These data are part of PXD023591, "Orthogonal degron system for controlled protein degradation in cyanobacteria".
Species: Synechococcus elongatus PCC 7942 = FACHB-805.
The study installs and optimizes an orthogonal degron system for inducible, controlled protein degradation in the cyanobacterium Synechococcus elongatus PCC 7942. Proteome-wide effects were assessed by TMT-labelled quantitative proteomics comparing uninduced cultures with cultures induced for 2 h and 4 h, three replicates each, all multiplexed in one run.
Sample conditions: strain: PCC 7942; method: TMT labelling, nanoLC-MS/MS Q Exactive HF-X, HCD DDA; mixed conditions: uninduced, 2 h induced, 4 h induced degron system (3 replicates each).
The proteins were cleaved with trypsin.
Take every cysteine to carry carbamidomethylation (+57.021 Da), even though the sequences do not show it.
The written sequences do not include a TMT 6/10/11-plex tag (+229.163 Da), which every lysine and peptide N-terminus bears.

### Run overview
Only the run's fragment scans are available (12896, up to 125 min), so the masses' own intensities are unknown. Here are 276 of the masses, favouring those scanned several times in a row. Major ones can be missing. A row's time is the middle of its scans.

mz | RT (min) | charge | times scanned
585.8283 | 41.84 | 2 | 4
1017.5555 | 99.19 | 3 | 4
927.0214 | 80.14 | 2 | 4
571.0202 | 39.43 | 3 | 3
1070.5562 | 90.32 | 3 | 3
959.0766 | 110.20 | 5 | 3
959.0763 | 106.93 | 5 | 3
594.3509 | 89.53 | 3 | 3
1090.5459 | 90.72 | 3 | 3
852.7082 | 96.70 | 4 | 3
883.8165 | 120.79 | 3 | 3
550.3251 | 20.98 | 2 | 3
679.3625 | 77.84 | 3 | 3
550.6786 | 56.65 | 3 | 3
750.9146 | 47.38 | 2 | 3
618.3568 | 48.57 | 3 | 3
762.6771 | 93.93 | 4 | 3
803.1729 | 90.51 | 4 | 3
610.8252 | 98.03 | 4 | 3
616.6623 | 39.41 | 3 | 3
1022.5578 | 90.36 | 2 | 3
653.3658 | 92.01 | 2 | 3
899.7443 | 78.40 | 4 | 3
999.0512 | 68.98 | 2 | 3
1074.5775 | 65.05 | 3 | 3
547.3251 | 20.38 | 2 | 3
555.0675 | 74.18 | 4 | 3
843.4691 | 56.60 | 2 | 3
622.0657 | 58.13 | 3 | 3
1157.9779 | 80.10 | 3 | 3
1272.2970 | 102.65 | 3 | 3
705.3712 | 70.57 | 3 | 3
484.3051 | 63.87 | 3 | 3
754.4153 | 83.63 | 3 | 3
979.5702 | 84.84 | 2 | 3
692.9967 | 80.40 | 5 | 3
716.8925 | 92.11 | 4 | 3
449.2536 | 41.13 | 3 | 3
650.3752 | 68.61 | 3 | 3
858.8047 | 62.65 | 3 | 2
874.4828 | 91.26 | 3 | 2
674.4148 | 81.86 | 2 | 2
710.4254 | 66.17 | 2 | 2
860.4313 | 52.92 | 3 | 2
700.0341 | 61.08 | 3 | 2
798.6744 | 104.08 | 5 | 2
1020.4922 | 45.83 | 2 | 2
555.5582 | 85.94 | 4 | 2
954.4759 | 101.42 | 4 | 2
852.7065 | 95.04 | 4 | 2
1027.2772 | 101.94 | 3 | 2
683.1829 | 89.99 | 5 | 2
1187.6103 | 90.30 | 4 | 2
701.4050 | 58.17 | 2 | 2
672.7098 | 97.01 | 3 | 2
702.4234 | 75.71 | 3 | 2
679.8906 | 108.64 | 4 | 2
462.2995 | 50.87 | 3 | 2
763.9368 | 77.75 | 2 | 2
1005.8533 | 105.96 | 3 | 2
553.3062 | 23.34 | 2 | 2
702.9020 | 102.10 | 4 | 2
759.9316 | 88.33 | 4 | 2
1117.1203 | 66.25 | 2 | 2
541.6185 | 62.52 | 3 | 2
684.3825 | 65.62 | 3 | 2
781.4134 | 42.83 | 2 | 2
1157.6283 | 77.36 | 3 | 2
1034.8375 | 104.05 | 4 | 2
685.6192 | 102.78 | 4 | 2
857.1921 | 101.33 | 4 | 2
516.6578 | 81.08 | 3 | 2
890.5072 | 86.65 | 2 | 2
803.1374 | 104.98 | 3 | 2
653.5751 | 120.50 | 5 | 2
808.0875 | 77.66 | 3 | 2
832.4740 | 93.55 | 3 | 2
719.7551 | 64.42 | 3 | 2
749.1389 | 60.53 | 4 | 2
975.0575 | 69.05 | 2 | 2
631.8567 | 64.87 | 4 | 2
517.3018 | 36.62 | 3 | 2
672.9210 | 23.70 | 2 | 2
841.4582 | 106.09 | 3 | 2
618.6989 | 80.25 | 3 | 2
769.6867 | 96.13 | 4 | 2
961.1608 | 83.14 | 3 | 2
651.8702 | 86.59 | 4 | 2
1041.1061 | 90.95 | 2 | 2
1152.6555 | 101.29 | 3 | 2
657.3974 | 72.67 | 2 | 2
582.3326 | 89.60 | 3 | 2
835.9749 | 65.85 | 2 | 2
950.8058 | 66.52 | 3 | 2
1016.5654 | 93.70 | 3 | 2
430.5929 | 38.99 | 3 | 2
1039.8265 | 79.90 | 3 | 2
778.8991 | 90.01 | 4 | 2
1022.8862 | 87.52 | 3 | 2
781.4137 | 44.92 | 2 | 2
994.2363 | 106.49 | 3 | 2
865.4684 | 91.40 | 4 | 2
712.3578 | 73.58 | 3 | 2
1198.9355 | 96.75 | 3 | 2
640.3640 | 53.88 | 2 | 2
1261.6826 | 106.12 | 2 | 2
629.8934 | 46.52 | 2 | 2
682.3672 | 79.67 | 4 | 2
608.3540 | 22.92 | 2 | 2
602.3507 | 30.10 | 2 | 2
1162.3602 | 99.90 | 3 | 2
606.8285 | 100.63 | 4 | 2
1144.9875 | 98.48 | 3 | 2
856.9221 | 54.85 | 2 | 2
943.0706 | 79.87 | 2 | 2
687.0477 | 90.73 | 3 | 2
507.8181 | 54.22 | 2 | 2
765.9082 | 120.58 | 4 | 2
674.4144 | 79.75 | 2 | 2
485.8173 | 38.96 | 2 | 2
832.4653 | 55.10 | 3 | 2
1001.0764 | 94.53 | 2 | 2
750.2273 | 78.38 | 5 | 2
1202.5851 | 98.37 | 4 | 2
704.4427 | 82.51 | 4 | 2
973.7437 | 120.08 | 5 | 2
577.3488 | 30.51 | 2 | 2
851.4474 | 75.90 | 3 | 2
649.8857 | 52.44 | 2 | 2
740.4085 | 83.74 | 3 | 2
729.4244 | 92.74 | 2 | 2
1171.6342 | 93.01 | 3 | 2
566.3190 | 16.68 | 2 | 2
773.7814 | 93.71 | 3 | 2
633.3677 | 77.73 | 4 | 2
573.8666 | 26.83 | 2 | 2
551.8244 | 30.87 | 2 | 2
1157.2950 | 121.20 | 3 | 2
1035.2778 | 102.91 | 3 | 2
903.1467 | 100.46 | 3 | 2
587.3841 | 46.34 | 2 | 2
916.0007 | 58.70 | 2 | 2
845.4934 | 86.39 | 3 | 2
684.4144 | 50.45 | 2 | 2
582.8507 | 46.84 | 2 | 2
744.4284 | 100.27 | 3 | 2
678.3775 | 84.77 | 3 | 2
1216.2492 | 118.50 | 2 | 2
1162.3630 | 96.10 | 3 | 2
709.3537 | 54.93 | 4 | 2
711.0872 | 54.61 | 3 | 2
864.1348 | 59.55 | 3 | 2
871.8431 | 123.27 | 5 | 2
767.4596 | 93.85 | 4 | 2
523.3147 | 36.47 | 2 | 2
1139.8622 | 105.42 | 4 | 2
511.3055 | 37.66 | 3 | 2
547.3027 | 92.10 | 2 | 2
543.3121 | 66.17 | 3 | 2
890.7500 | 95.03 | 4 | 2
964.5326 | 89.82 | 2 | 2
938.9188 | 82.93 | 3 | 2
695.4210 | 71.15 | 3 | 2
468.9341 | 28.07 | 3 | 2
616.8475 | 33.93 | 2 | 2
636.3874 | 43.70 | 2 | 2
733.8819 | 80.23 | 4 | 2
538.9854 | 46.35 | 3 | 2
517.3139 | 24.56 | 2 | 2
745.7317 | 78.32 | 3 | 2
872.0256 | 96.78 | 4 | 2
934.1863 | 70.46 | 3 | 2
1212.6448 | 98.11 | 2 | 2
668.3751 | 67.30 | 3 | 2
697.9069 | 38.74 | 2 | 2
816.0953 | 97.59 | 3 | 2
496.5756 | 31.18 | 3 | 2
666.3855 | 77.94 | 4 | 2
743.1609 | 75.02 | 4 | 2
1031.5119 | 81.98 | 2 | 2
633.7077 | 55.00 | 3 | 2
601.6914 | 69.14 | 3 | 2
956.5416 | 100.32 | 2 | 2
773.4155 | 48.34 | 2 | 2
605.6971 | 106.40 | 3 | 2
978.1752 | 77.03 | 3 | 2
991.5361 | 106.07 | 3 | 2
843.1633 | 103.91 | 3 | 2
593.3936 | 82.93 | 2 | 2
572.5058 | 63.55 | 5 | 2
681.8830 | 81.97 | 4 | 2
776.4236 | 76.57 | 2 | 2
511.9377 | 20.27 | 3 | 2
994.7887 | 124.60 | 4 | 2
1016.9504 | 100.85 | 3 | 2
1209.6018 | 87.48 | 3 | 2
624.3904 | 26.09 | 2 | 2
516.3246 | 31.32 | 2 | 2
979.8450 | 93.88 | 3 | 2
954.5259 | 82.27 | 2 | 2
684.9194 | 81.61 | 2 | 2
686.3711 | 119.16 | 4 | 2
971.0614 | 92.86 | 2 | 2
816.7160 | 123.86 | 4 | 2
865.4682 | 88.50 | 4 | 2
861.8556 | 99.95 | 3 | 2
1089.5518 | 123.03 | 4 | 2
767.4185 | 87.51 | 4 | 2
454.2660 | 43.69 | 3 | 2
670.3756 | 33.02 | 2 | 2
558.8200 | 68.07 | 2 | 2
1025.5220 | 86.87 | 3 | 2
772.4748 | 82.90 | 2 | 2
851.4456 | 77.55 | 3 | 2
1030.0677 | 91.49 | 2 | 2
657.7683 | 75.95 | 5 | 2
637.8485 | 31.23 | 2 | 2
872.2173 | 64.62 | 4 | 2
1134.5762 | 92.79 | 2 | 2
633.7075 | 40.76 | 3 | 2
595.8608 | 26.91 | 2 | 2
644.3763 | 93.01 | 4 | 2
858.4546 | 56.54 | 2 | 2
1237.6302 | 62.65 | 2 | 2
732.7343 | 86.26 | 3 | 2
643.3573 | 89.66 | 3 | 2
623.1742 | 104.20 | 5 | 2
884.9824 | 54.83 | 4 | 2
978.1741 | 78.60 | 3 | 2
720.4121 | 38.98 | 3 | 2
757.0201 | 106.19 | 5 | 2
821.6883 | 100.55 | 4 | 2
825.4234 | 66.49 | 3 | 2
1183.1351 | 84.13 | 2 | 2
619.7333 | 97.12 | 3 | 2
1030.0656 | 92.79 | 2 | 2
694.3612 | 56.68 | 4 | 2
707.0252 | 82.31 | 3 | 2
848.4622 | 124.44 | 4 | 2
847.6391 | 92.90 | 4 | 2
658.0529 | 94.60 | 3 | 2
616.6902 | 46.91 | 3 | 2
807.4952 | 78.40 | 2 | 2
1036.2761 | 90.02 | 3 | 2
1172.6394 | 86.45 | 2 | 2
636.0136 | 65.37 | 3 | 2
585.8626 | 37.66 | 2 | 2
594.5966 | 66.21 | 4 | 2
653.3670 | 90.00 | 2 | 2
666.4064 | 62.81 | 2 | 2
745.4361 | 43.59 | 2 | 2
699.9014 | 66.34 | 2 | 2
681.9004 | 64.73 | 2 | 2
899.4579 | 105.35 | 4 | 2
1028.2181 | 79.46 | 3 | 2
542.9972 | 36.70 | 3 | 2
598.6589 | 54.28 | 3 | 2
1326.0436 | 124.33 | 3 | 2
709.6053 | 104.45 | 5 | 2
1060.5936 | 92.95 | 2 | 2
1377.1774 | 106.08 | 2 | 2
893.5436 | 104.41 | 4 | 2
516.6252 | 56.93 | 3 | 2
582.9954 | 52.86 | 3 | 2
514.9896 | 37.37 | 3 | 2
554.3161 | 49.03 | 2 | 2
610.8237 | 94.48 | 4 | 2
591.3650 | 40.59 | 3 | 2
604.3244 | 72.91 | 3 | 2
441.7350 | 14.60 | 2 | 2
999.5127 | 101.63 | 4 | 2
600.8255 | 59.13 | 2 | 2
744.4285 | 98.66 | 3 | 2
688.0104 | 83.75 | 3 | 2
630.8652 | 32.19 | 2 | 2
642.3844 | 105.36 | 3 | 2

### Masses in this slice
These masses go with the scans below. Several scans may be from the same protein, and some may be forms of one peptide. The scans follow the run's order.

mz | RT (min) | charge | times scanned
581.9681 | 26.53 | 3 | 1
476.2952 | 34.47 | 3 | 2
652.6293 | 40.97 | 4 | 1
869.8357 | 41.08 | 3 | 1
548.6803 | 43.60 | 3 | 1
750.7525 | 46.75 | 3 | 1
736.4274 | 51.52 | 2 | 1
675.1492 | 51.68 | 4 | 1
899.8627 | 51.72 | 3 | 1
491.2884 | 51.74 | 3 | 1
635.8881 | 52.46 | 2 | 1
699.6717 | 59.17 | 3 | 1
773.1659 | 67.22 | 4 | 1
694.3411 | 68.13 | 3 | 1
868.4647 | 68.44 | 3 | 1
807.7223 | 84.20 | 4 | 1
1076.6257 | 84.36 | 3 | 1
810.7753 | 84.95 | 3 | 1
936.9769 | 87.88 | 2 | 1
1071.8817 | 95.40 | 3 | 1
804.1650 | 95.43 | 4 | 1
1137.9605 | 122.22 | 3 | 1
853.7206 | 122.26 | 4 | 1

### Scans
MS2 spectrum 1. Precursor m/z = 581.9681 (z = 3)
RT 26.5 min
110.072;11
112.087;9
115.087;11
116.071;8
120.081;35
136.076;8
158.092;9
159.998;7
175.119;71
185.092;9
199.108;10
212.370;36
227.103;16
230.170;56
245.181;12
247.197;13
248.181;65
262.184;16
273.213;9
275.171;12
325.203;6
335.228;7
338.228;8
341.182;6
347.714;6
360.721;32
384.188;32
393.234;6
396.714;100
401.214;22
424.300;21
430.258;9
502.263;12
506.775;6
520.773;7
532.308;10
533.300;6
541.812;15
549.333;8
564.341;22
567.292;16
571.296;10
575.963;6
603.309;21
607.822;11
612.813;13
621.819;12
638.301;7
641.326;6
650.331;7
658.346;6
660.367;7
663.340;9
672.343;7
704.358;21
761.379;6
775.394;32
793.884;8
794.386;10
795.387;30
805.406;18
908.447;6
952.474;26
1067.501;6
What each peak is: y1 +R (175.119); y3 +PE (401.214); y4 +T (502.263); y5 +T (603.309); y6 +T (704.358); y7 +T (805.406); y8 +F (952.474); y9 +D (1067.501); b1 +Y (393.234); b2 +R (549.333); b2^2 (275.171); b4^2 +QD (396.714); b6^2 +FT (520.773); b7^2 +T (571.296); b8^2 +T (621.819); b9^2 +T (672.343); y1-17 (158.092); y3-17 (384.188); b2-17 (532.308); b3-17 (660.367); b4-17 (775.394); b8-18^2 (612.813); b9-18^2 (663.340); parent-18^3 (575.963); internal TP (199.108); internal PE (227.103); R-17 immonium (112.087); F immonium (120.081); Y immonium (136.076); whole tag (230.170)
Proposed peptides:
#1 YRQDFTTTTPER, very strong

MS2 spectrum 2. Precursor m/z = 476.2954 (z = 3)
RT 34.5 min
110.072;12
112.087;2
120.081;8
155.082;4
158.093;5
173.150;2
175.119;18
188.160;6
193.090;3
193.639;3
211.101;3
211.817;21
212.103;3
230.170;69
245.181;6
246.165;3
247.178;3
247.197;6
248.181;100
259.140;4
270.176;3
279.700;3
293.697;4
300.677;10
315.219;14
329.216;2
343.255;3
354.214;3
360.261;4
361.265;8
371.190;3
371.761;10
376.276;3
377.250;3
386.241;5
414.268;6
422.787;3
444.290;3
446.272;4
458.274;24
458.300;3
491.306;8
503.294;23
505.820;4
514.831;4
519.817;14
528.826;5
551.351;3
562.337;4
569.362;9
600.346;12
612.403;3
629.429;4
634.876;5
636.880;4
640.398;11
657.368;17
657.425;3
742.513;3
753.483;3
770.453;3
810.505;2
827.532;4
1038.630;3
What each peak is: y1 +R (175.119); y4 +GLT (446.272); y5 +G (503.294); y6 +P (600.346); y6^2 (300.677); y7 +G (657.368); y8 +L (770.453); b1^2 +R (193.639); b3^2 +LS (293.697); b4 +A (657.425); b4^2 (329.216); b6 +LG (827.532); b6^2 (414.268); b8^2 +PG (491.306); b9 +G (1038.630); b9^2 (519.817); y1-17 (158.093); y2-17 (259.140); b3-17 (569.362); b4-17 (640.398); b5-17 (753.483); b6-17 (810.505); a4 (629.429); internal GPG (212.103); R-17 immonium (112.087); whole tag (230.170)
Proposed peptides:
#1 RLSALGPGGLTR, very strong

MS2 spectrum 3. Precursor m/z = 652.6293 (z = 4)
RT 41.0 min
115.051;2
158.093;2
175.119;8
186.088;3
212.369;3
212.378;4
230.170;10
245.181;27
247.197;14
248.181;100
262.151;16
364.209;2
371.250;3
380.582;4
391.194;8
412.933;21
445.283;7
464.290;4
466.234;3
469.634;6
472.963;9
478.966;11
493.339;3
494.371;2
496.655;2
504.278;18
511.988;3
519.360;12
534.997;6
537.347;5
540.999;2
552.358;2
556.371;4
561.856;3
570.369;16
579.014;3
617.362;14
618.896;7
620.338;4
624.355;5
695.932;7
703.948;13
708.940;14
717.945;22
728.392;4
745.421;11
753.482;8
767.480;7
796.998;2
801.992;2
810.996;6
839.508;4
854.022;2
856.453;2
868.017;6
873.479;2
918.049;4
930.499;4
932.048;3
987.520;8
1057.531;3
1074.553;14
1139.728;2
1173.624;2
What each peak is: y1 +R (175.119); y2 +S (262.151); y3 +E (391.194); y4 +L (504.278); y5 +L (617.362); y6 +Q (745.421); y7 +Q (873.479); y8 +G (930.499); y9 +G (987.520); y10 +S (1074.553); y11 +V (1173.624); b6 (1139.728); b6^2 (570.369); b6^3 (380.582); b7^2 +P (618.896); b7^3 (412.933); b8^3 +P (445.283); b9^2 +T (717.945); b9^3 (478.966); b10^2 +V (767.480); b10^3 (511.988); b11^2 +S (810.996); b11^3 (540.999); b12^2 +G (839.508); b13^2 +G (868.017); b13^3 (579.014); b14^2 +Q (932.048); y1-17 (158.093); y6-17 (728.392); y6-18^2 (364.209); y7-17 (856.453); y10-17 (1057.531); b6-17^2 (561.856); b9-18^2 (708.940); b11-18^2 (801.992); internal GG (115.051); internal GQ (186.088); whole tag (230.170)
Proposed peptides:
#1 KLRPGEPPTVSGGQQLLESR, very strong

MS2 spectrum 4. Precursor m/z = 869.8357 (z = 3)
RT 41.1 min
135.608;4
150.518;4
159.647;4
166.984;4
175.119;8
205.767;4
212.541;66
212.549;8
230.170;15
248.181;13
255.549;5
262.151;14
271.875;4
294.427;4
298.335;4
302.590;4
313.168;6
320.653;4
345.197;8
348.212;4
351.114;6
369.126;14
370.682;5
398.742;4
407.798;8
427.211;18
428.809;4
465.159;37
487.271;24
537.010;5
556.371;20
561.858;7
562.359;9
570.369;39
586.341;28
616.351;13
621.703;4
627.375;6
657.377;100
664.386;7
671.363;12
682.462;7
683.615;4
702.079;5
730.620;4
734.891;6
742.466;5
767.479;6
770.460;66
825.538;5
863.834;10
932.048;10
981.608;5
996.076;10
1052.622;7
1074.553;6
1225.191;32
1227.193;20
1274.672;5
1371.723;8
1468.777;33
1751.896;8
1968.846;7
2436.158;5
Same neutral mass as scan 3, in a different charge state and at about the same time. The peaks in common include that scan's b6^2, b10^2, b14^2, y1, y2 and y10.
What each peak is: y1 +R (175.119); y2 +S (262.151); y10 (1074.553); y12 +TV (1274.672); y13 +P (1371.723); y14 +P (1468.777); y14^2 (734.891); y17 +PGE (1751.896); b3^2 +KLR (428.809); b6^2 +PGE (570.369); b10^2 (767.479); b14^2 (932.048); b15^2 +Q (996.076); b16^2 +L (1052.622); b6-17^2 (561.858); parent-18^3 (863.834); whole tag (230.170); b6-17^2 M+1 (562.359)
Proposed peptides:
#1 KLRPGEPPTVSGGQQLLESR, very strong

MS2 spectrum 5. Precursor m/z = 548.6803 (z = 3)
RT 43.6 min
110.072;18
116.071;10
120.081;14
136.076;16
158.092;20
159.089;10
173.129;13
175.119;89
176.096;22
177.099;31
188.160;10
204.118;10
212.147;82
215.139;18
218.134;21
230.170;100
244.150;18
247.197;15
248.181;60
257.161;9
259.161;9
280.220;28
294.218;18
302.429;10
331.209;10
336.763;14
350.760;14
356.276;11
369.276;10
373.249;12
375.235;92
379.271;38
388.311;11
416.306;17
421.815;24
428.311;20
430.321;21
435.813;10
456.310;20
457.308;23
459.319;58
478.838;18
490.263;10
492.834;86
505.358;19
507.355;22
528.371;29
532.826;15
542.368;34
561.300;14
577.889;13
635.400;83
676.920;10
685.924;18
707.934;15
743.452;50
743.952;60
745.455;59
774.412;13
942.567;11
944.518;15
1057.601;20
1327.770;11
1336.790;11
What each peak is: y1 +R (175.119); y3 +TV (375.235); y4 +D (490.263); y5 +A (561.300); y7 +NV (774.412); y9 +GL (944.518); y10 +L (1057.601); b1^2 +K (294.218); b2^2 +L (350.760); b3^2 +G (379.271); b4^2 +L (435.813); b5^2 +N (492.834); b6^2 +V (542.368); b7^2 +A (577.889); b8^2 +D (635.400); b9^2 +T (685.924); y1-17 (158.092); y2-17 (257.161); b9-18^2 (676.920); whole tag (230.170)
Proposed peptides:
#1 KLGLNVADTVR, very strong

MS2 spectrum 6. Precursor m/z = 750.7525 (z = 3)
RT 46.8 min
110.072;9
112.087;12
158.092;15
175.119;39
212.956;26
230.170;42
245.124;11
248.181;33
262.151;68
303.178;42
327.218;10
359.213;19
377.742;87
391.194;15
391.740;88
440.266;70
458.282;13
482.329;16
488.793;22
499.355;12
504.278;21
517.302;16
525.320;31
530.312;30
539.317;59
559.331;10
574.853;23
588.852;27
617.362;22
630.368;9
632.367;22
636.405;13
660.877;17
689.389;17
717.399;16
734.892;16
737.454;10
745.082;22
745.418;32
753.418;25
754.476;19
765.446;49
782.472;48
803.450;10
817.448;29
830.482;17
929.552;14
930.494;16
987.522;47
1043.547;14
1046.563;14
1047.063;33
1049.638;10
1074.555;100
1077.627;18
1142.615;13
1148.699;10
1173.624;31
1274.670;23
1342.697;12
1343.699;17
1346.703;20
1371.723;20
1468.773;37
Against scan 4, the neutral mass is about 357.25 Da lighter. Recurring here: that scan's y1, y2, y10, y12, y13, y14 and y14^2. Shifted by that mass, divided by the ion's charge: scan 4's b6^2 to 391.740 (b5^2 here), b10^2 to 588.852 (b9^2 here), b14^2 to 753.418 (b13^2 here), b15^2 to 817.448 (b14^2 here).
What each peak is: y1 +R (175.119); y2 +S (262.151); y3 +E (391.194); y4 +L (504.278); y5 +L (617.362); y6 +Q (745.418); y8 +GQ (930.494); y9 +G (987.522); y10 +S (1074.555); y11 +V (1173.624); y12 +T (1274.670); y13 +P (1371.723); y14 +P (1468.773); y14^2 (734.892); b2 +LR (499.355); b4^2 +PG (327.218); b5 +E (782.472); b5^2 (391.740); b6^2 +P (440.266); b7^2 +P (488.793); b8 +T (1077.627); b8^2 (539.317); b9^2 +V (588.852); b10^2 +S (632.367); b11^2 +G (660.877); b12^2 +G (689.389); b13^2 +Q (753.418); b14^2 +Q (817.448); y1-17 (158.092); y2-17 (245.124); b2-17 (482.329); b4-17 (636.405); b5-17 (765.446); b8-18^2 (530.312); a5 (754.476); parent-17^3 (745.082); R-17 immonium (112.087); whole tag (230.170)
Proposed peptides:
#1 LRPGEPPTVSGGQQLLESR, very strong
Further peaks fit a co-eluting peptide: EVTASLVGPDAGR/2 at m/z 750.91, with y3 (303.178); b2 (458.282); b3 (559.331); b4 (630.368); b5 (717.399); b6 (830.482); b7 (929.552); y11 (1043.547); y12 (1142.615)

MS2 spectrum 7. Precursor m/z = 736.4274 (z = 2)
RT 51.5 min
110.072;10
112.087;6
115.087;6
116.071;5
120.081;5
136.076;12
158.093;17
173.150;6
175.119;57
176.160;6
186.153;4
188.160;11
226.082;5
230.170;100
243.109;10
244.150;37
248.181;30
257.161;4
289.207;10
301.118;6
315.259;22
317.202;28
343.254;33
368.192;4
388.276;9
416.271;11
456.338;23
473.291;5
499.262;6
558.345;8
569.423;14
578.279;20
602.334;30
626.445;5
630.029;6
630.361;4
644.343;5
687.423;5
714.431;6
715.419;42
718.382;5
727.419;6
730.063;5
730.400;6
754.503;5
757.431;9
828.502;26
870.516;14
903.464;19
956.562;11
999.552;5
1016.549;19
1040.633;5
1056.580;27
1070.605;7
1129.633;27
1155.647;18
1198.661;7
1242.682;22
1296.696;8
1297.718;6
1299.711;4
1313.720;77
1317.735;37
What each peak is: y1 +R (175.119); y5 (644.343); y6 +L (757.431); y7 +L (870.516); y8 +E (999.552); y9 +G (1056.580); y10 +V (1155.647); b1 +S (317.202); b2 +V (416.271); b3 +G (473.291); b4 +E (602.334); b5 +L (715.419); b6 +L (828.502); b7 +Q (956.562); b8 +N (1070.605); b9 +Q (1198.661); y1-17 (158.093); y2-17 (257.161); y4-17 (499.262); a1 (289.207); a2 (388.276); a5 (687.423); parent-18^2 (727.419); R-17 immonium (112.087); whole tag (230.170)
Proposed peptides:
#1 SVGELLQNQVR, very strong
Further peaks fit a co-eluting peptide: IILGQGQTLSGR/2 at m/z 736.44, with b2 (456.338); b3 (569.423); b4 (626.445); y7 (718.382); b5 (754.503); y9 (903.464); y10 (1016.549); b8 (1040.633); y11 (1129.633)

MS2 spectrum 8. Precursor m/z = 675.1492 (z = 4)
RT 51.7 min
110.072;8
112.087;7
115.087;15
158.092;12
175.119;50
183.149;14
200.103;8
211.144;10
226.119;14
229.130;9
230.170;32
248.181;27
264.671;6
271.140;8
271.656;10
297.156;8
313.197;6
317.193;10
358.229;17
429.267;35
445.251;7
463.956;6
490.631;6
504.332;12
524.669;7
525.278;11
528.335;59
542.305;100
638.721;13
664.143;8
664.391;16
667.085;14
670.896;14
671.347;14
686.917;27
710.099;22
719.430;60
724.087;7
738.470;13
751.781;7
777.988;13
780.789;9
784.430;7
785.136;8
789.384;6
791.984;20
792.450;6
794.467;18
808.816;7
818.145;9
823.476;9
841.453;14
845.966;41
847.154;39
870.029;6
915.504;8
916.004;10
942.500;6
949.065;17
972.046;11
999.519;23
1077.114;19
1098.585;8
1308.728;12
What each peak is: y1 +R (175.119); y3 +AA (317.193); y4 +Q (445.251); y5 +P (542.305); y5^2 (271.656); y6 +E (671.347); y7 +L (784.430); y8 +G (841.453); y9 +T (942.500); y10 +G (999.519); y11 +V (1098.585); y13 +PL (1308.728); y16^2 +PER (845.966); y20^3 (724.087); y22^3 +AV (780.789); b1 +Q (358.229); b2 +A (429.267); b3 +V (528.335); b5 +PL (738.470); b7^2 +LR (504.332); b10^3 +PER (463.956); b16^3 (638.721); b18^3 +LE (719.430); b19^3 +P (751.781); b20^3 +Q (794.467); b21^3 +A (818.145); y1-17 (158.092); y2-17 (229.130); y5-17 (525.278); y17-17^2 (915.504); y18-17^2 (972.046); y20-17^2 (1077.114); b10-17^2 (686.917); b12-17^2 (791.984); b14-17^2 (870.029); b16-17^2 (949.065); parent-17^4 (670.896); internal PL-28 (183.149); internal QA (200.103); internal PL (211.144); internal PQ (226.119); internal QAA (271.140); internal PQA (297.156); R-17 immonium (112.087); whole tag (230.170); y17-17^2 M+1 (916.004)
Proposed peptides:
#1 QAVPLLRPERPLVGTGLEPQAAR, very strong

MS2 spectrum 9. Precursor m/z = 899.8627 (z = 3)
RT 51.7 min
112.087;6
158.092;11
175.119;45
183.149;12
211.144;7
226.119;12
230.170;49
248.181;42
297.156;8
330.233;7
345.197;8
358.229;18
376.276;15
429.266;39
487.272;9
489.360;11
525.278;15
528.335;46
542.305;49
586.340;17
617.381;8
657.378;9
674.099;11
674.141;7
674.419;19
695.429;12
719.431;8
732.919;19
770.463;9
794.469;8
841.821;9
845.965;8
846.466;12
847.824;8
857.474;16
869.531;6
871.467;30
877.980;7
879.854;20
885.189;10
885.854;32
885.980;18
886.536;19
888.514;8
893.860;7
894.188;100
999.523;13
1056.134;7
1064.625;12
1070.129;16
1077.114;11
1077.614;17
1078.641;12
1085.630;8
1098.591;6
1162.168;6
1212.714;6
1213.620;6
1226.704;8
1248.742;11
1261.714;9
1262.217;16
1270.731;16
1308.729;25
The same neutral mass as scan 8, in a different charge state and at about the same time. Shared peaks include scan 8's b2, b3, y1, y5, y10, y11, y13 and y16^2.
What each peak is: y1 +R (175.119); y5 (542.305); y10 (999.523); y11 +V (1098.591); y13 +PL (1308.729); y14^2 +R (732.919); y16^2 +PE (845.965); y20^2 (1085.630); b1 +Q (358.229); b2 +A (429.266); b3 +V (528.335); b9^2 (617.381); b10^2 +R (695.429); b18^2 (1078.641); y1-17 (158.092); y5-17 (525.278); y20-17^2 (1077.114); y22-17^2 (1162.168); b14-18^2 (869.531); b18-17^2 (1070.129); a1 (330.233); parent-18^3 (893.860); parent-17^3 (894.188); internal PL-28 (183.149); internal PL (211.144); internal PQ (226.119); internal PQA (297.156); R-17 immonium (112.087); whole tag (230.170); y16^2 M+1 (846.466); y20-17^2 M+1 (1077.614)
Proposed peptides:
#1 QAVPLLRPERPLVGTGLEPQAAR, very strong

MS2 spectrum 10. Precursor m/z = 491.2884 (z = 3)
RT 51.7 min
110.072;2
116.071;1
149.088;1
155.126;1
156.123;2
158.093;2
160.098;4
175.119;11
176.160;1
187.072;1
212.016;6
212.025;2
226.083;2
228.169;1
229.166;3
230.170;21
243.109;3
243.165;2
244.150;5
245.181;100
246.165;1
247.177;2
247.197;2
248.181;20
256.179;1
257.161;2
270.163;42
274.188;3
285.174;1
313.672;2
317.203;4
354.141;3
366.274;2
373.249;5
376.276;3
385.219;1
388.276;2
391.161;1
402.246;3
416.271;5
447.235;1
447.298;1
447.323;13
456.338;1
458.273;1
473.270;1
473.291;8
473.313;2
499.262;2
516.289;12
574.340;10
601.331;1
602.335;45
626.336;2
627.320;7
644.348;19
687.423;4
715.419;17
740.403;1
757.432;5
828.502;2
The same neutral mass as scan 7, at another charge and at about the same time. Recurring here: that scan's b2, b3, b4, b5, b6, y1, y5 and y6.
What each peak is: y1 +R (175.119); y2 +V (274.188); y3 +Q (402.246); y4 +N (516.289); y5 +Q (644.348); y6 +L (757.432); b1 +S (317.203); b2 +V (416.271); b3 +G (473.291); b4 +E (602.335); b5 +L (715.419); b6 +L (828.502); y1-17 (158.093); y2-18 (256.179); y2-17 (257.161); y3-17 (385.219); y4-17 (499.262); y5-17 (627.320); y6-17 (740.403); a2 (388.276); a4 (574.340); a5 (687.423); whole tag (230.170)
Proposed peptides:
#1 SVGELLQNQVR, very strong

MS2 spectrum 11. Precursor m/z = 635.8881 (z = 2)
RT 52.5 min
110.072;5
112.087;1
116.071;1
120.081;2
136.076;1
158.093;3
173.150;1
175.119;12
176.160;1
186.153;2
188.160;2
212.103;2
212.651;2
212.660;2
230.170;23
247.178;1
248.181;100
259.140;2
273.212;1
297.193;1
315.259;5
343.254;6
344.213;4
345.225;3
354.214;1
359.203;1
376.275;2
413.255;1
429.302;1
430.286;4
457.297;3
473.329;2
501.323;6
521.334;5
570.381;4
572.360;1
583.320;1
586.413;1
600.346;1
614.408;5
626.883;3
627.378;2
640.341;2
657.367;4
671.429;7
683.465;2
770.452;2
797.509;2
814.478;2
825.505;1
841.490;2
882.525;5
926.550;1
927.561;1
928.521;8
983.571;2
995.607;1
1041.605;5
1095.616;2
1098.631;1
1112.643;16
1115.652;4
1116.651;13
Compared with scan 2, this peptide measures about 156.10 Da lighter. Shared peaks include that scan's y1, y6, y7 and y8. Moved by the same mass: that scan's b4 to 501.323 (b3 here), b6 to 671.429 (b5 here), b9 to 882.525 (b8 here).
What each peak is: y1 +R (175.119); y6 (600.346); y7 +G (657.367); y8 +L (770.452); y9 +A (841.490); y10 +S (928.521); b1 +L (343.254); b2 +S (430.286); b3 +A (501.323); b4 +L (614.408); b5 +G (671.429); b7 +PG (825.505); b8 +G (882.525); b9 +L (995.607); y1-17 (158.093); y2-17 (259.140); y6-17 (583.320); y7-17 (640.341); a1 (315.259); a3 (473.329); a4 (586.413); a7 (797.509); parent-18^2 (626.883); parent-17^2 (627.378); internal GPG (212.103); R-17 immonium (112.087); whole tag (230.170)
Proposed peptides:
#1 LSALGPGGLTR, very strong

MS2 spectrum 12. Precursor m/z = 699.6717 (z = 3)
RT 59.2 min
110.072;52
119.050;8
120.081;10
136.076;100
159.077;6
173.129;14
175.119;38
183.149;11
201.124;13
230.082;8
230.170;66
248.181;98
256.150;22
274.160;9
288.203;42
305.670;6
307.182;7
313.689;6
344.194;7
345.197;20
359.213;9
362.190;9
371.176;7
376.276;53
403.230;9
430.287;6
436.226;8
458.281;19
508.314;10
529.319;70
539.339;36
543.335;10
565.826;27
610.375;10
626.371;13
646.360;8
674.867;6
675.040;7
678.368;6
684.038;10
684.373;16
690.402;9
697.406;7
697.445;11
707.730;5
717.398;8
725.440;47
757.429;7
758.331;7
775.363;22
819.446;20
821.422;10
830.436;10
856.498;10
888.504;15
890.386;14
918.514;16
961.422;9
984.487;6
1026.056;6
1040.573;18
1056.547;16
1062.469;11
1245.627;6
What each peak is: y1 +R (175.119); y2 +L (288.203); y3 +D (403.230); y6 +QED (775.363); y7 +D (890.386); y8 +A (961.422); y9 +T (1062.469); b1 +D (345.197); b2 +L (458.281); b3 +A (529.319); b4 +P (626.371); b5 +V (725.440); b6 +Y (888.504); y6-17 (758.331); a2 (430.287); a5 (697.445); Y immonium (136.076); whole tag (230.170)
Proposed peptides:
#1 DLAPVYM(ox)TADQEDDLR, very strong

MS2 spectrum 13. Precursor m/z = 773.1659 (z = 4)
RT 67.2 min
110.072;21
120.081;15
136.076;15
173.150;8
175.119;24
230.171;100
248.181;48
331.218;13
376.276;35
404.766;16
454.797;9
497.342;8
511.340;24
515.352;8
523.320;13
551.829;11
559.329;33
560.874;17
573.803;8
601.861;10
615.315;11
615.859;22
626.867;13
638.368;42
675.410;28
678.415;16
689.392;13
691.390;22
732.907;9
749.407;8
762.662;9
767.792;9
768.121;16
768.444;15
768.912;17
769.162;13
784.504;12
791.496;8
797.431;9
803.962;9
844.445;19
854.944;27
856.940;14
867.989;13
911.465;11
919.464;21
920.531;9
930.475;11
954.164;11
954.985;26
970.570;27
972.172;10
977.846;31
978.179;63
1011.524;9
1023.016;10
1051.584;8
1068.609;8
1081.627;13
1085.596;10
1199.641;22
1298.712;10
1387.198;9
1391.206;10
What each peak is: y1 +K (376.276); y4^2 +LYR (404.766); y6 +ME (1068.609); y8^2 +AL (626.867); y9^2 +E (691.390); y12^2 +SED (856.940); y13^2 +F (930.475); y15^2 +GQ (1023.016); y17^3 +KE (844.445); b1 +T (331.218); b3 +ID (559.329); b5^2 +KE (523.320); b6^2 +G (551.829); b7^2 +Q (615.859); b8^2 +F (689.392); b9^2 +S (732.907); b10^2 +E (797.431); b11^2 +D (854.944); b12^2 +E (919.464); b13^2 +A (954.985); b14^2 +L (1011.524); y2-17 (515.352); y3-17 (678.415); y4-17 (791.496); y6-17 (1051.584); parent-17^4 (768.912); F immonium (120.081); Y immonium (136.076); whole tag (230.171); parent-17^4 M+1 (769.162)
Proposed peptides:
#1 TIDKEGQFSEDEALMELYRK, very strong

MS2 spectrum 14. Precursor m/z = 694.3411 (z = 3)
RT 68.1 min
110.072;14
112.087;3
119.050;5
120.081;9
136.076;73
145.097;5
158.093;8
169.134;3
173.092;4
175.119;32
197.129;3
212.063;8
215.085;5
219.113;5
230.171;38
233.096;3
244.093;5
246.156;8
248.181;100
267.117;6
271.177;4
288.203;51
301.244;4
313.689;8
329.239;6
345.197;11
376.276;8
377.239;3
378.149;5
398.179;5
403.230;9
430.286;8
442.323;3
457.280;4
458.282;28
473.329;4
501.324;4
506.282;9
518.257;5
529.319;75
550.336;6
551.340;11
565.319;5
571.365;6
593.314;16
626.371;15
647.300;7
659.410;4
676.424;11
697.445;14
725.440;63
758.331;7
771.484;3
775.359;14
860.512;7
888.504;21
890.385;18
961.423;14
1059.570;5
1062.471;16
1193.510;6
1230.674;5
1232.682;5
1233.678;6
Compared with scan 12, this peptide measures about 15.99 Da lighter. Recurring here: that scan's b6, y1, y2, y3, y6, y7, y8 and y9.
What each peak is: y1 +R (175.119); y2 +L (288.203); y3 +D (403.230); y4 +D (518.257); y5 +E (647.300); y6 +Q (775.359); y7 +D (890.385); y8 +A (961.423); y9 +T (1062.471); y10 +M (1193.510); b1 +D (345.197); b2 +L (458.282); b3 +A (529.319); b4 +P (626.371); b5 +V (725.440); b6 +Y (888.504); y1-17 (158.093); y2-17 (271.177); y6-17 (758.331); a2 (430.286); a3 (501.324); a5 (697.445); a6 (860.512); internal TA-28 (145.097); internal PV-28 (169.134); internal TA (173.092); internal PV (197.129); internal MT-18 (215.085); internal MT (233.096); internal DQ (244.093); R-17 immonium (112.087); Y immonium (136.076); whole tag (230.171)
Proposed peptides:
#1 DLAPVYMTADQEDDLR, very strong

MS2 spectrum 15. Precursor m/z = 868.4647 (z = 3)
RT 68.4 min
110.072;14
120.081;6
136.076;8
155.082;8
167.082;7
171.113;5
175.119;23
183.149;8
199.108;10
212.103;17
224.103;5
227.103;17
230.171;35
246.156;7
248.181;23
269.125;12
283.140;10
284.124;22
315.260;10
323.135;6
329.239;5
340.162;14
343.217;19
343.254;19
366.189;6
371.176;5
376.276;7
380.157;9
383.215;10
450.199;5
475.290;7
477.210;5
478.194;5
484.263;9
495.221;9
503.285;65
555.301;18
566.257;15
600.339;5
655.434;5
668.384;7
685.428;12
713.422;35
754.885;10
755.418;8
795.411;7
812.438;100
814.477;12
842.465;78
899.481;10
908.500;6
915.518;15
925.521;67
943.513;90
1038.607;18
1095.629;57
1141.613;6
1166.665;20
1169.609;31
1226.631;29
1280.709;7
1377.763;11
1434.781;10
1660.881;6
What each peak is: y1 +R (175.119); y2 +A (246.156); y3 +H (383.215); y4 +T (484.263); y5 +A (555.301); y6 +L (668.384); y7 +S (755.418); y8 +G (812.438); y9 +I (925.521); y10 +L (1038.607); y11 +G (1095.629); y12 +A (1166.665); y13 +N (1280.709); y14 +P (1377.763); y15 +G (1434.781); y17 +PE (1660.881); b1 +I (343.254); b2 +C (503.285); b3 +P (600.339); b4 +I (713.422); b5 +E (842.465); b6 +T (943.513); b8 +PE (1169.609); b9 +G (1226.631); y3-17 (366.189); y8-17 (795.411); y9-17 (908.500); a1 (315.260); a2 (475.290); a4 (685.428); a6 (915.518); a8 (1141.613); internal GP (155.082); internal GL (171.113); internal TP (199.108); internal PN (212.103); internal PE (227.103); internal GPN (269.125); internal PNA (283.140); internal PEG (284.124); internal GPNA (340.162); internal CPI (371.176); internal PEGPN (495.221); internal PEGPNA (566.257); H immonium (110.072); whole tag (230.171)
Proposed peptides:
#1 ICPIETPEGPNAGLIGSLATHAR, very strong

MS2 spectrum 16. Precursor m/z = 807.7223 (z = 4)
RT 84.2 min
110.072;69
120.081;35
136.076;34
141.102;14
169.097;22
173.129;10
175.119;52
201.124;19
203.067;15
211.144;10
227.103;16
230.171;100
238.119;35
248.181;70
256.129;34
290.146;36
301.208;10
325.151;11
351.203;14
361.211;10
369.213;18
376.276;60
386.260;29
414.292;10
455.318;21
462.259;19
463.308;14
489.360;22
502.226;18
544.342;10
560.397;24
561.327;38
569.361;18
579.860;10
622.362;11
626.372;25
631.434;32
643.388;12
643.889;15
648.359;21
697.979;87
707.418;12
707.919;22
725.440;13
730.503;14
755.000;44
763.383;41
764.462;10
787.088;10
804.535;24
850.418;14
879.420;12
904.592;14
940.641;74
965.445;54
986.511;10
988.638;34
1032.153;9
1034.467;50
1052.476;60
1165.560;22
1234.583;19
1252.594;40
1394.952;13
What each peak is: y1 +K (376.276); y2 +I (489.360); y3 +A (560.397); y4 +A (631.434); y5 +V (730.503); y7 +PL (940.641); y9 +PK (1394.952); y9^2 (697.979); y10^2 +N (755.000); y11^2 +V (804.535); y13^2 +SL (904.592); y15^2 +PA (988.638); y16^2 +S (1032.153); b1 +M (361.211); b2 +T (462.259); b3 +V (561.327); b4 +S (648.359); b5 +D (763.383); b6 +S (850.418); b7 +D (965.445); b8 +S (1052.476); b9 +L (1165.560); b10 +S (1252.594); b8-18 (1034.467); b10-18 (1234.583); internal PA-28 (141.102); internal PA (169.097); internal TV-28 (173.129); internal TV (201.124); internal SD (203.067); internal PL (211.144); internal SPA-18 (238.119); internal SPA (256.129); internal LSPA (369.213); internal PK (455.318); internal NPK (569.361); whole tag (230.171)
Proposed peptides:
#1 MTVSDSDSLSPASLVNPKPLVAAIK, very strong

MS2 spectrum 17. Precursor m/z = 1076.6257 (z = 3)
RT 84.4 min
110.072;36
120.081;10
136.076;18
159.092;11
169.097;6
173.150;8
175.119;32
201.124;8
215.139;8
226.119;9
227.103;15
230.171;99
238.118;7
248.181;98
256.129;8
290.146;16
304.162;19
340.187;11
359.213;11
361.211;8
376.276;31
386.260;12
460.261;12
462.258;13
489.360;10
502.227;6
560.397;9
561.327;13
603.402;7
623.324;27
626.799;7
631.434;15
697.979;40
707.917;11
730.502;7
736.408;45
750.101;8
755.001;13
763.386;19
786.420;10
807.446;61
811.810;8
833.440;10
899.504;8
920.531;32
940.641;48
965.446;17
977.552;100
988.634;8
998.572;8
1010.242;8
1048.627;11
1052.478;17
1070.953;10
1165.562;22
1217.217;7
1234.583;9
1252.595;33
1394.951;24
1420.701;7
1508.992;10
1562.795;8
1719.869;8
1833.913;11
Same neutral mass as scan 16, at another charge and at about the same time. Recurring here: scan 16's y3, y4, y5, y7, y9, y9^2, y10^2 and y15^2.
What each peak is: y1 +K (376.276); y2 +I (489.360); y3 +A (560.397); y4 +A (631.434); y5 +V (730.502); y7 +PL (940.641); y9 +PK (1394.951); y9^2 (697.979); y10 +N (1508.992); y10^2 (755.001); y15^2 (988.634); b1 +M (361.211); b2 +T (462.258); b3 +V (561.327); b5 +SD (763.386); b7 +SD (965.446); b8 +S (1052.478); b9 +L (1165.562); b10 +S (1252.595); b15 (1719.869); b16 +N (1833.913); b10-18 (1234.583); parent-17^3 (1070.953); internal SPA-18 (238.118); internal SPA (256.129); whole tag (230.171)
Proposed peptides:
#1 MTVSDSDSLSPASLVNPKPLVAAIK, very strong

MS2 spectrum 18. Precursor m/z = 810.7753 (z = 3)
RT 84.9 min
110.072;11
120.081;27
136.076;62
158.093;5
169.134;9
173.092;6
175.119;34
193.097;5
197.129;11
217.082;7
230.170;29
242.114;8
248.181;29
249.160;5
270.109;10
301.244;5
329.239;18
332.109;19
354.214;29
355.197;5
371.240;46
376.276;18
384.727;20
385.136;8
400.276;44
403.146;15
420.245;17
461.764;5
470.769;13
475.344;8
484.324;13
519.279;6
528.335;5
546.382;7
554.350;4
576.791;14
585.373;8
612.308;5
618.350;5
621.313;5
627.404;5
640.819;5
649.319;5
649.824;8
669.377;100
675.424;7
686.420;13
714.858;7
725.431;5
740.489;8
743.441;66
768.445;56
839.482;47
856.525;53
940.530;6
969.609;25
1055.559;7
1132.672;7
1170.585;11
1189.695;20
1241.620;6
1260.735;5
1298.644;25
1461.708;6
What each peak is: y1 +R (175.119); y3 +PV (371.240); y4 +I (484.324); y5 +T (585.373); y6 +T (686.420); y7 +G (743.441); y8 +L (856.525); y9 +I (969.609); y10 +Y (1132.672); y11 +G (1189.695); y12 +A (1260.735); b1 +V (329.239); b2 +A (400.276); b4 +PG (554.350); b5 +D (669.377); b6 +V (768.445); b7 +A (839.482); b8 +T (940.530); b9 +D (1055.559); b10 +D (1170.585); b11 +A (1241.620); b12 +G (1298.644); b13 +Y (1461.708); y1-17 (158.093); y3-17 (354.214); y7-18 (725.431); a1 (301.244); internal PV-28 (169.134); internal AT (173.092); internal PV (197.129); internal TD (217.082); internal PGD (270.109); internal TDD (332.109); internal ATDD (403.146); Y immonium (136.076); whole tag (230.170)
Proposed peptides:
#1 VAPGDVATDDAGYILGTTIPVR, very strong

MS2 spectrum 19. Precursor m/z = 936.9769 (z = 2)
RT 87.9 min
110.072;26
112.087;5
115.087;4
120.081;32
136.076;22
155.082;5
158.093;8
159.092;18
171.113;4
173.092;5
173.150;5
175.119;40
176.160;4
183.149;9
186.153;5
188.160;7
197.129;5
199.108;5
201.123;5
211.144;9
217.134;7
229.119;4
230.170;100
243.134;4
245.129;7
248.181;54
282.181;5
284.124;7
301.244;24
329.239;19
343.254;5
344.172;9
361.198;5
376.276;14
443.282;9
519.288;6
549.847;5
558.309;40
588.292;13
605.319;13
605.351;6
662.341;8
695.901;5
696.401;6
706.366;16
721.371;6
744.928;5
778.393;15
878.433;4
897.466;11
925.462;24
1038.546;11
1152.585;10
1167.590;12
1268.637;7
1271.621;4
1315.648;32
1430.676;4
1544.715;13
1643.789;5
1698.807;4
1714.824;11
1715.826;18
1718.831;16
What each peak is: y1 +R (175.119); y2 +W (361.198); y4 +PF (605.319); y5 +T (706.366); y9 (1152.585); y10 +Y (1315.648); y11 +D (1430.676); y12 +N (1544.715); b1 +V (329.239); b2 +N (443.282); b3 +D (558.309); b4 +Y (721.371); b5 +G (778.393); b6 +F (925.462); b7 +I (1038.546); b8 +E (1167.590); b9 +T (1268.637); y1-17 (158.093); y2-17 (344.172); y4-17 (588.292); a1 (301.244); a6 (897.466); internal TP-28 (171.113); internal TP (199.108); internal PF-28 (217.134); internal IE (243.134); internal PF (245.129); R-17 immonium (112.087); F immonium (120.081); Y immonium (136.076); W immonium (159.092); whole tag (230.170)
Proposed peptides:
#1 VNDYGFIETPFWR, very strong

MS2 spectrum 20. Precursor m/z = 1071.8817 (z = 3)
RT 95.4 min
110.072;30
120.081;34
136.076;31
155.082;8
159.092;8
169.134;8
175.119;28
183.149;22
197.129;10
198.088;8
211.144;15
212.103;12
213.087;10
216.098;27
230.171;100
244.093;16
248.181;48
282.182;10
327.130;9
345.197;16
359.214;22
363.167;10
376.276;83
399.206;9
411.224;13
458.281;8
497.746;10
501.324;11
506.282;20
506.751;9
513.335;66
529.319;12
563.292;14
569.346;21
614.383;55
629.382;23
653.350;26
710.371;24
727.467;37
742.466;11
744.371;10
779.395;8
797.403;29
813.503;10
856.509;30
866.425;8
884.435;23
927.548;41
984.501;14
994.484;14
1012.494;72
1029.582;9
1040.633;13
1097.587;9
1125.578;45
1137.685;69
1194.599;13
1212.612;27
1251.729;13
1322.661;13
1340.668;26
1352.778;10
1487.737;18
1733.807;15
What each peak is: y1 +K (376.276); y2 +H (513.335); y3 +T (614.383); y4 +L (727.467); y5 +E (856.509); y6 +A (927.548); y7 +L (1040.633); y8 +P (1137.685); y8^2 (569.346); y9 +N (1251.729); y10 +T (1352.778); b1 +E (359.214); b2 +F (506.282); b3 +F (653.350); b4 +G (710.371); b5 +S (797.403); b6 +S (884.435); b7 +Q (1012.494); b8 +L (1125.578); b9 +S (1212.612); b10 +Q (1340.668); b11 +F (1487.737); b13 +MD (1733.807); b5-18 (779.395); b6-18 (866.425); b7-18 (994.484); b9-18 (1194.599); b10-18 (1322.661); a7 (984.501); a8 (1097.587); internal PL-28 (183.149); internal SQ-18 (198.088); internal PL (211.144); internal NP (212.103); internal SQ (216.098); internal DQ (244.093); internal PLA (282.182); internal SQF (363.167); internal PLAE (411.224); H immonium (110.072); F immonium (120.081); whole tag (230.171)
Proposed peptides:
#1 EFFGSSQLSQFMDQTNPLAELTHK, very strong

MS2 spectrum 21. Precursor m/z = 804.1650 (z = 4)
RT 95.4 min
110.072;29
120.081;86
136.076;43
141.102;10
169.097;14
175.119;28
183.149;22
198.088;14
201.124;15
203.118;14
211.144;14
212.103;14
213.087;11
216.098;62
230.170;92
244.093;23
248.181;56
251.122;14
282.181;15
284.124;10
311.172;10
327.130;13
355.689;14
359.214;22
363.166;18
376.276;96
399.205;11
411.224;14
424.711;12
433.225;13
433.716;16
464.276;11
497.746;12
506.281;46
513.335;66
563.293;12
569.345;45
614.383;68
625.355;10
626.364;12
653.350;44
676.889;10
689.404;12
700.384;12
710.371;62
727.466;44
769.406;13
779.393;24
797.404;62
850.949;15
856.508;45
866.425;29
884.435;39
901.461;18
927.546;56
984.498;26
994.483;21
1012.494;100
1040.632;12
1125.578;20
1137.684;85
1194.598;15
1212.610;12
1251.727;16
The same neutral mass as scan 20, at another charge and at about the same time. Shared peaks include scan 20's y3, y4, y5, y6, y7, y8, y8^2 and y9.
What each peak is: y1 +K (376.276); y2 +H (513.335); y3 +T (614.383); y4 +L (727.466); y5 +E (856.508); y6 +A (927.546); y6^2 (464.276); y7 +L (1040.632); y8 +P (1137.684); y8^2 (569.345); y9 +N (1251.727); y9^2 (626.364); y10^2 +T (676.889); b1 +E (359.214); b2 +F (506.281); b3 +F (653.350); b4 +G (710.371); b5 +S (797.404); b6 +S (884.435); b7 +Q (1012.494); b8 +L (1125.578); b9 +S (1212.610); b5-18 (779.393); b6-18 (866.425); b7-18 (994.483); b9-18 (1194.598); a3 (625.355); a5 (769.406); a7 (984.498); internal PL-28 (183.149); internal SQ-18 (198.088); internal LS (201.124); internal PL (211.144); internal NP (212.103); internal SQ (216.098); internal DQ (244.093); internal PLA (282.181); internal SQF (363.166); internal PLAE (411.224); H immonium (110.072); F immonium (120.081); whole tag (230.170)
Proposed peptides:
#1 EFFGSSQLSQFMDQTNPLAELTHK, very strong

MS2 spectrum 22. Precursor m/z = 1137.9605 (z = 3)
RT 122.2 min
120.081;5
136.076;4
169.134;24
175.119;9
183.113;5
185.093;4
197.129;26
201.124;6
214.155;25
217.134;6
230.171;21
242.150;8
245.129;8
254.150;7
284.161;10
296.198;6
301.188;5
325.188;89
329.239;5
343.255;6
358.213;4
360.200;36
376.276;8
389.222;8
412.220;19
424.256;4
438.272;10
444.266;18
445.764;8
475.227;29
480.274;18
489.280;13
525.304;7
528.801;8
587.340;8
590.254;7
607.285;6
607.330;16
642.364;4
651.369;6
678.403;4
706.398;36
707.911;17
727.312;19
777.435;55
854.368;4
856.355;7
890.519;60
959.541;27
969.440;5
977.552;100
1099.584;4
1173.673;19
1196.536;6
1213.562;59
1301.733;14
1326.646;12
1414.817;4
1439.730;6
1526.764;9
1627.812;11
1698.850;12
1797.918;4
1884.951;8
What each peak is: y1 +R (175.119); y3 +AN (360.200); y4 +D (475.227); y5 +D (590.254); y6 +H (727.312); y7 +E (856.355); y8 +L (969.440); y10 +PF (1213.562); y10^2 (607.285); y11 +I (1326.646); y12 +L (1439.730); y13 +S (1526.764); y14 +T (1627.812); y15 +A (1698.850); y16 +V (1797.918); y17 +S (1884.951); b1 +V (329.239); b2 +D (444.266); b3 +Y (607.330); b4 +V (706.398); b5 +A (777.435); b6 +L (890.519); b7 +S (977.552); b9 +PV (1173.673); b10 +Q (1301.733); b11 +I (1414.817); y10-17 (1196.536); b7-18 (959.541); a4 (678.403); internal PV-28 (169.134); internal LS-18 (183.113); internal SP (185.093); internal PV (197.129); internal LS (201.124); internal QI-28 (214.155); internal PF-28 (217.134); internal QI (242.150); internal PF (245.129); internal SPV (284.161); internal PVQ (325.188); internal IPF (358.213); internal SPVQ (412.220); internal PVQI (438.272); F immonium (120.081); Y immonium (136.076); whole tag (230.171)
Proposed peptides:
#1 VDYVALSPVQIISVATSLIPFLEHDDANR, strong

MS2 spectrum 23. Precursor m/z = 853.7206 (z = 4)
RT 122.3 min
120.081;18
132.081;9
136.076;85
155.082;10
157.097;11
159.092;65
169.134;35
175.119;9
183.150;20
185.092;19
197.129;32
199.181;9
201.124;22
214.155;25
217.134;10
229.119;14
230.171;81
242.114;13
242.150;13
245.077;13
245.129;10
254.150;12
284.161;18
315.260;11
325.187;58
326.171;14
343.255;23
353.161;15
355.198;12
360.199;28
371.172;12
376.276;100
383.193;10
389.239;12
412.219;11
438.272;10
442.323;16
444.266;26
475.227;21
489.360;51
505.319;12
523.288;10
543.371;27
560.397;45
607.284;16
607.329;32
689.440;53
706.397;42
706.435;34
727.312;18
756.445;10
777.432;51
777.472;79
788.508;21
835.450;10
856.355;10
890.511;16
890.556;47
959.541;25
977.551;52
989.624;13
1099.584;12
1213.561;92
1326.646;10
The same neutral mass as scan 22, at another charge and at about the same time. Shared peaks include scan 22's y1, y3, y4, y6, y7, y10, y10^2 and y11.
What each peak is: y1 +R (175.119); y3 +AN (360.199); y4 +D (475.227); y6 +HD (727.312); y7 +E (856.355); y10 +PFL (1213.561); y10^2 (607.284); y11 +I (1326.646); b2 +VD (444.266); b3 +Y (607.329); b4 +V (706.397); b5 +A (777.432); b6 +L (890.511); b7 +S (977.551); b7-18 (959.541); internal SPV (284.161); internal PVQ (325.187); internal SPVQ (412.219); internal PVQI (438.272); F immonium (120.081); Y immonium (136.076); whole tag (230.171)
Proposed peptides:
#1 VDYVALSPVQIISVATSLIPFLEHDDANR, strong

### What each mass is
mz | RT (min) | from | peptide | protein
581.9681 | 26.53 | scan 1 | YRQDFTTTTPER | rpoB
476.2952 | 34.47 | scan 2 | RLSALGPGGLTR | rpoB
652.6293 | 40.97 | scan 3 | KLRPGEPPTVSGGQQLLESR | rpoB
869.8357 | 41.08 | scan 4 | KLRPGEPPTVSGGQQLLESR | rpoB
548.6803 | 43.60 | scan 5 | KLGLNVADTVR | rpoB
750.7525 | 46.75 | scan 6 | LRPGEPPTVSGGQQLLESR | rpoB
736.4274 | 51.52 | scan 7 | SVGELLQNQVR | rpoB
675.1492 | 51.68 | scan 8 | QAVPLLRPERPLVGTGLEPQAAR | rpoB
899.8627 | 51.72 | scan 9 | QAVPLLRPERPLVGTGLEPQAAR | rpoB
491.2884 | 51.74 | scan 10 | SVGELLQNQVR | rpoB
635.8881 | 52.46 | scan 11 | LSALGPGGLTR | rpoB
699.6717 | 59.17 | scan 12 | DLAPVYM(ox)TADQEDDLR | rpoB
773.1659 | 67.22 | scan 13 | TIDKEGQFSEDEALMELYRK | rpoB
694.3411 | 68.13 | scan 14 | DLAPVYMTADQEDDLR | rpoB
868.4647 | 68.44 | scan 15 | ICPIETPEGPNAGLIGSLATHAR | rpoB
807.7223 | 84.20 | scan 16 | MTVSDSDSLSPASLVNPKPLVAAIK | rpoB
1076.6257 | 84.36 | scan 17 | MTVSDSDSLSPASLVNPKPLVAAIK | rpoB
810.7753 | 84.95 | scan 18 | VAPGDVATDDAGYILGTTIPVR | rpoB
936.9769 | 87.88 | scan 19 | VNDYGFIETPFWR | rpoB
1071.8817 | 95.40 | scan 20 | EFFGSSQLSQFMDQTNPLAELTHK | rpoB
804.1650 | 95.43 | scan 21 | EFFGSSQLSQFMDQTNPLAELTHK | rpoB
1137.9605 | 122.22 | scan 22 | VDYVALSPVQIISVATSLIPFLEHDDANR | rpoB
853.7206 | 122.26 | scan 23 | VDYVALSPVQIISVATSLIPFLEHDDANR | rpoB

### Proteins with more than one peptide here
- Scans 1, 2, 3, 4, 5, 6, 7, 8, 9, 10, 11, 12, 13, 14, 15, 16, 17, 18, 19, 20, 21, 22 and 23: 16 peptides of DNA-directed RNA polymerase subunit beta (rpoB, Q31N17). These scans cover residues 209-247, 267-277, 316-326, 340-388, 390-401, 419-454, 463-541 and 551-573 of its 1100 residues.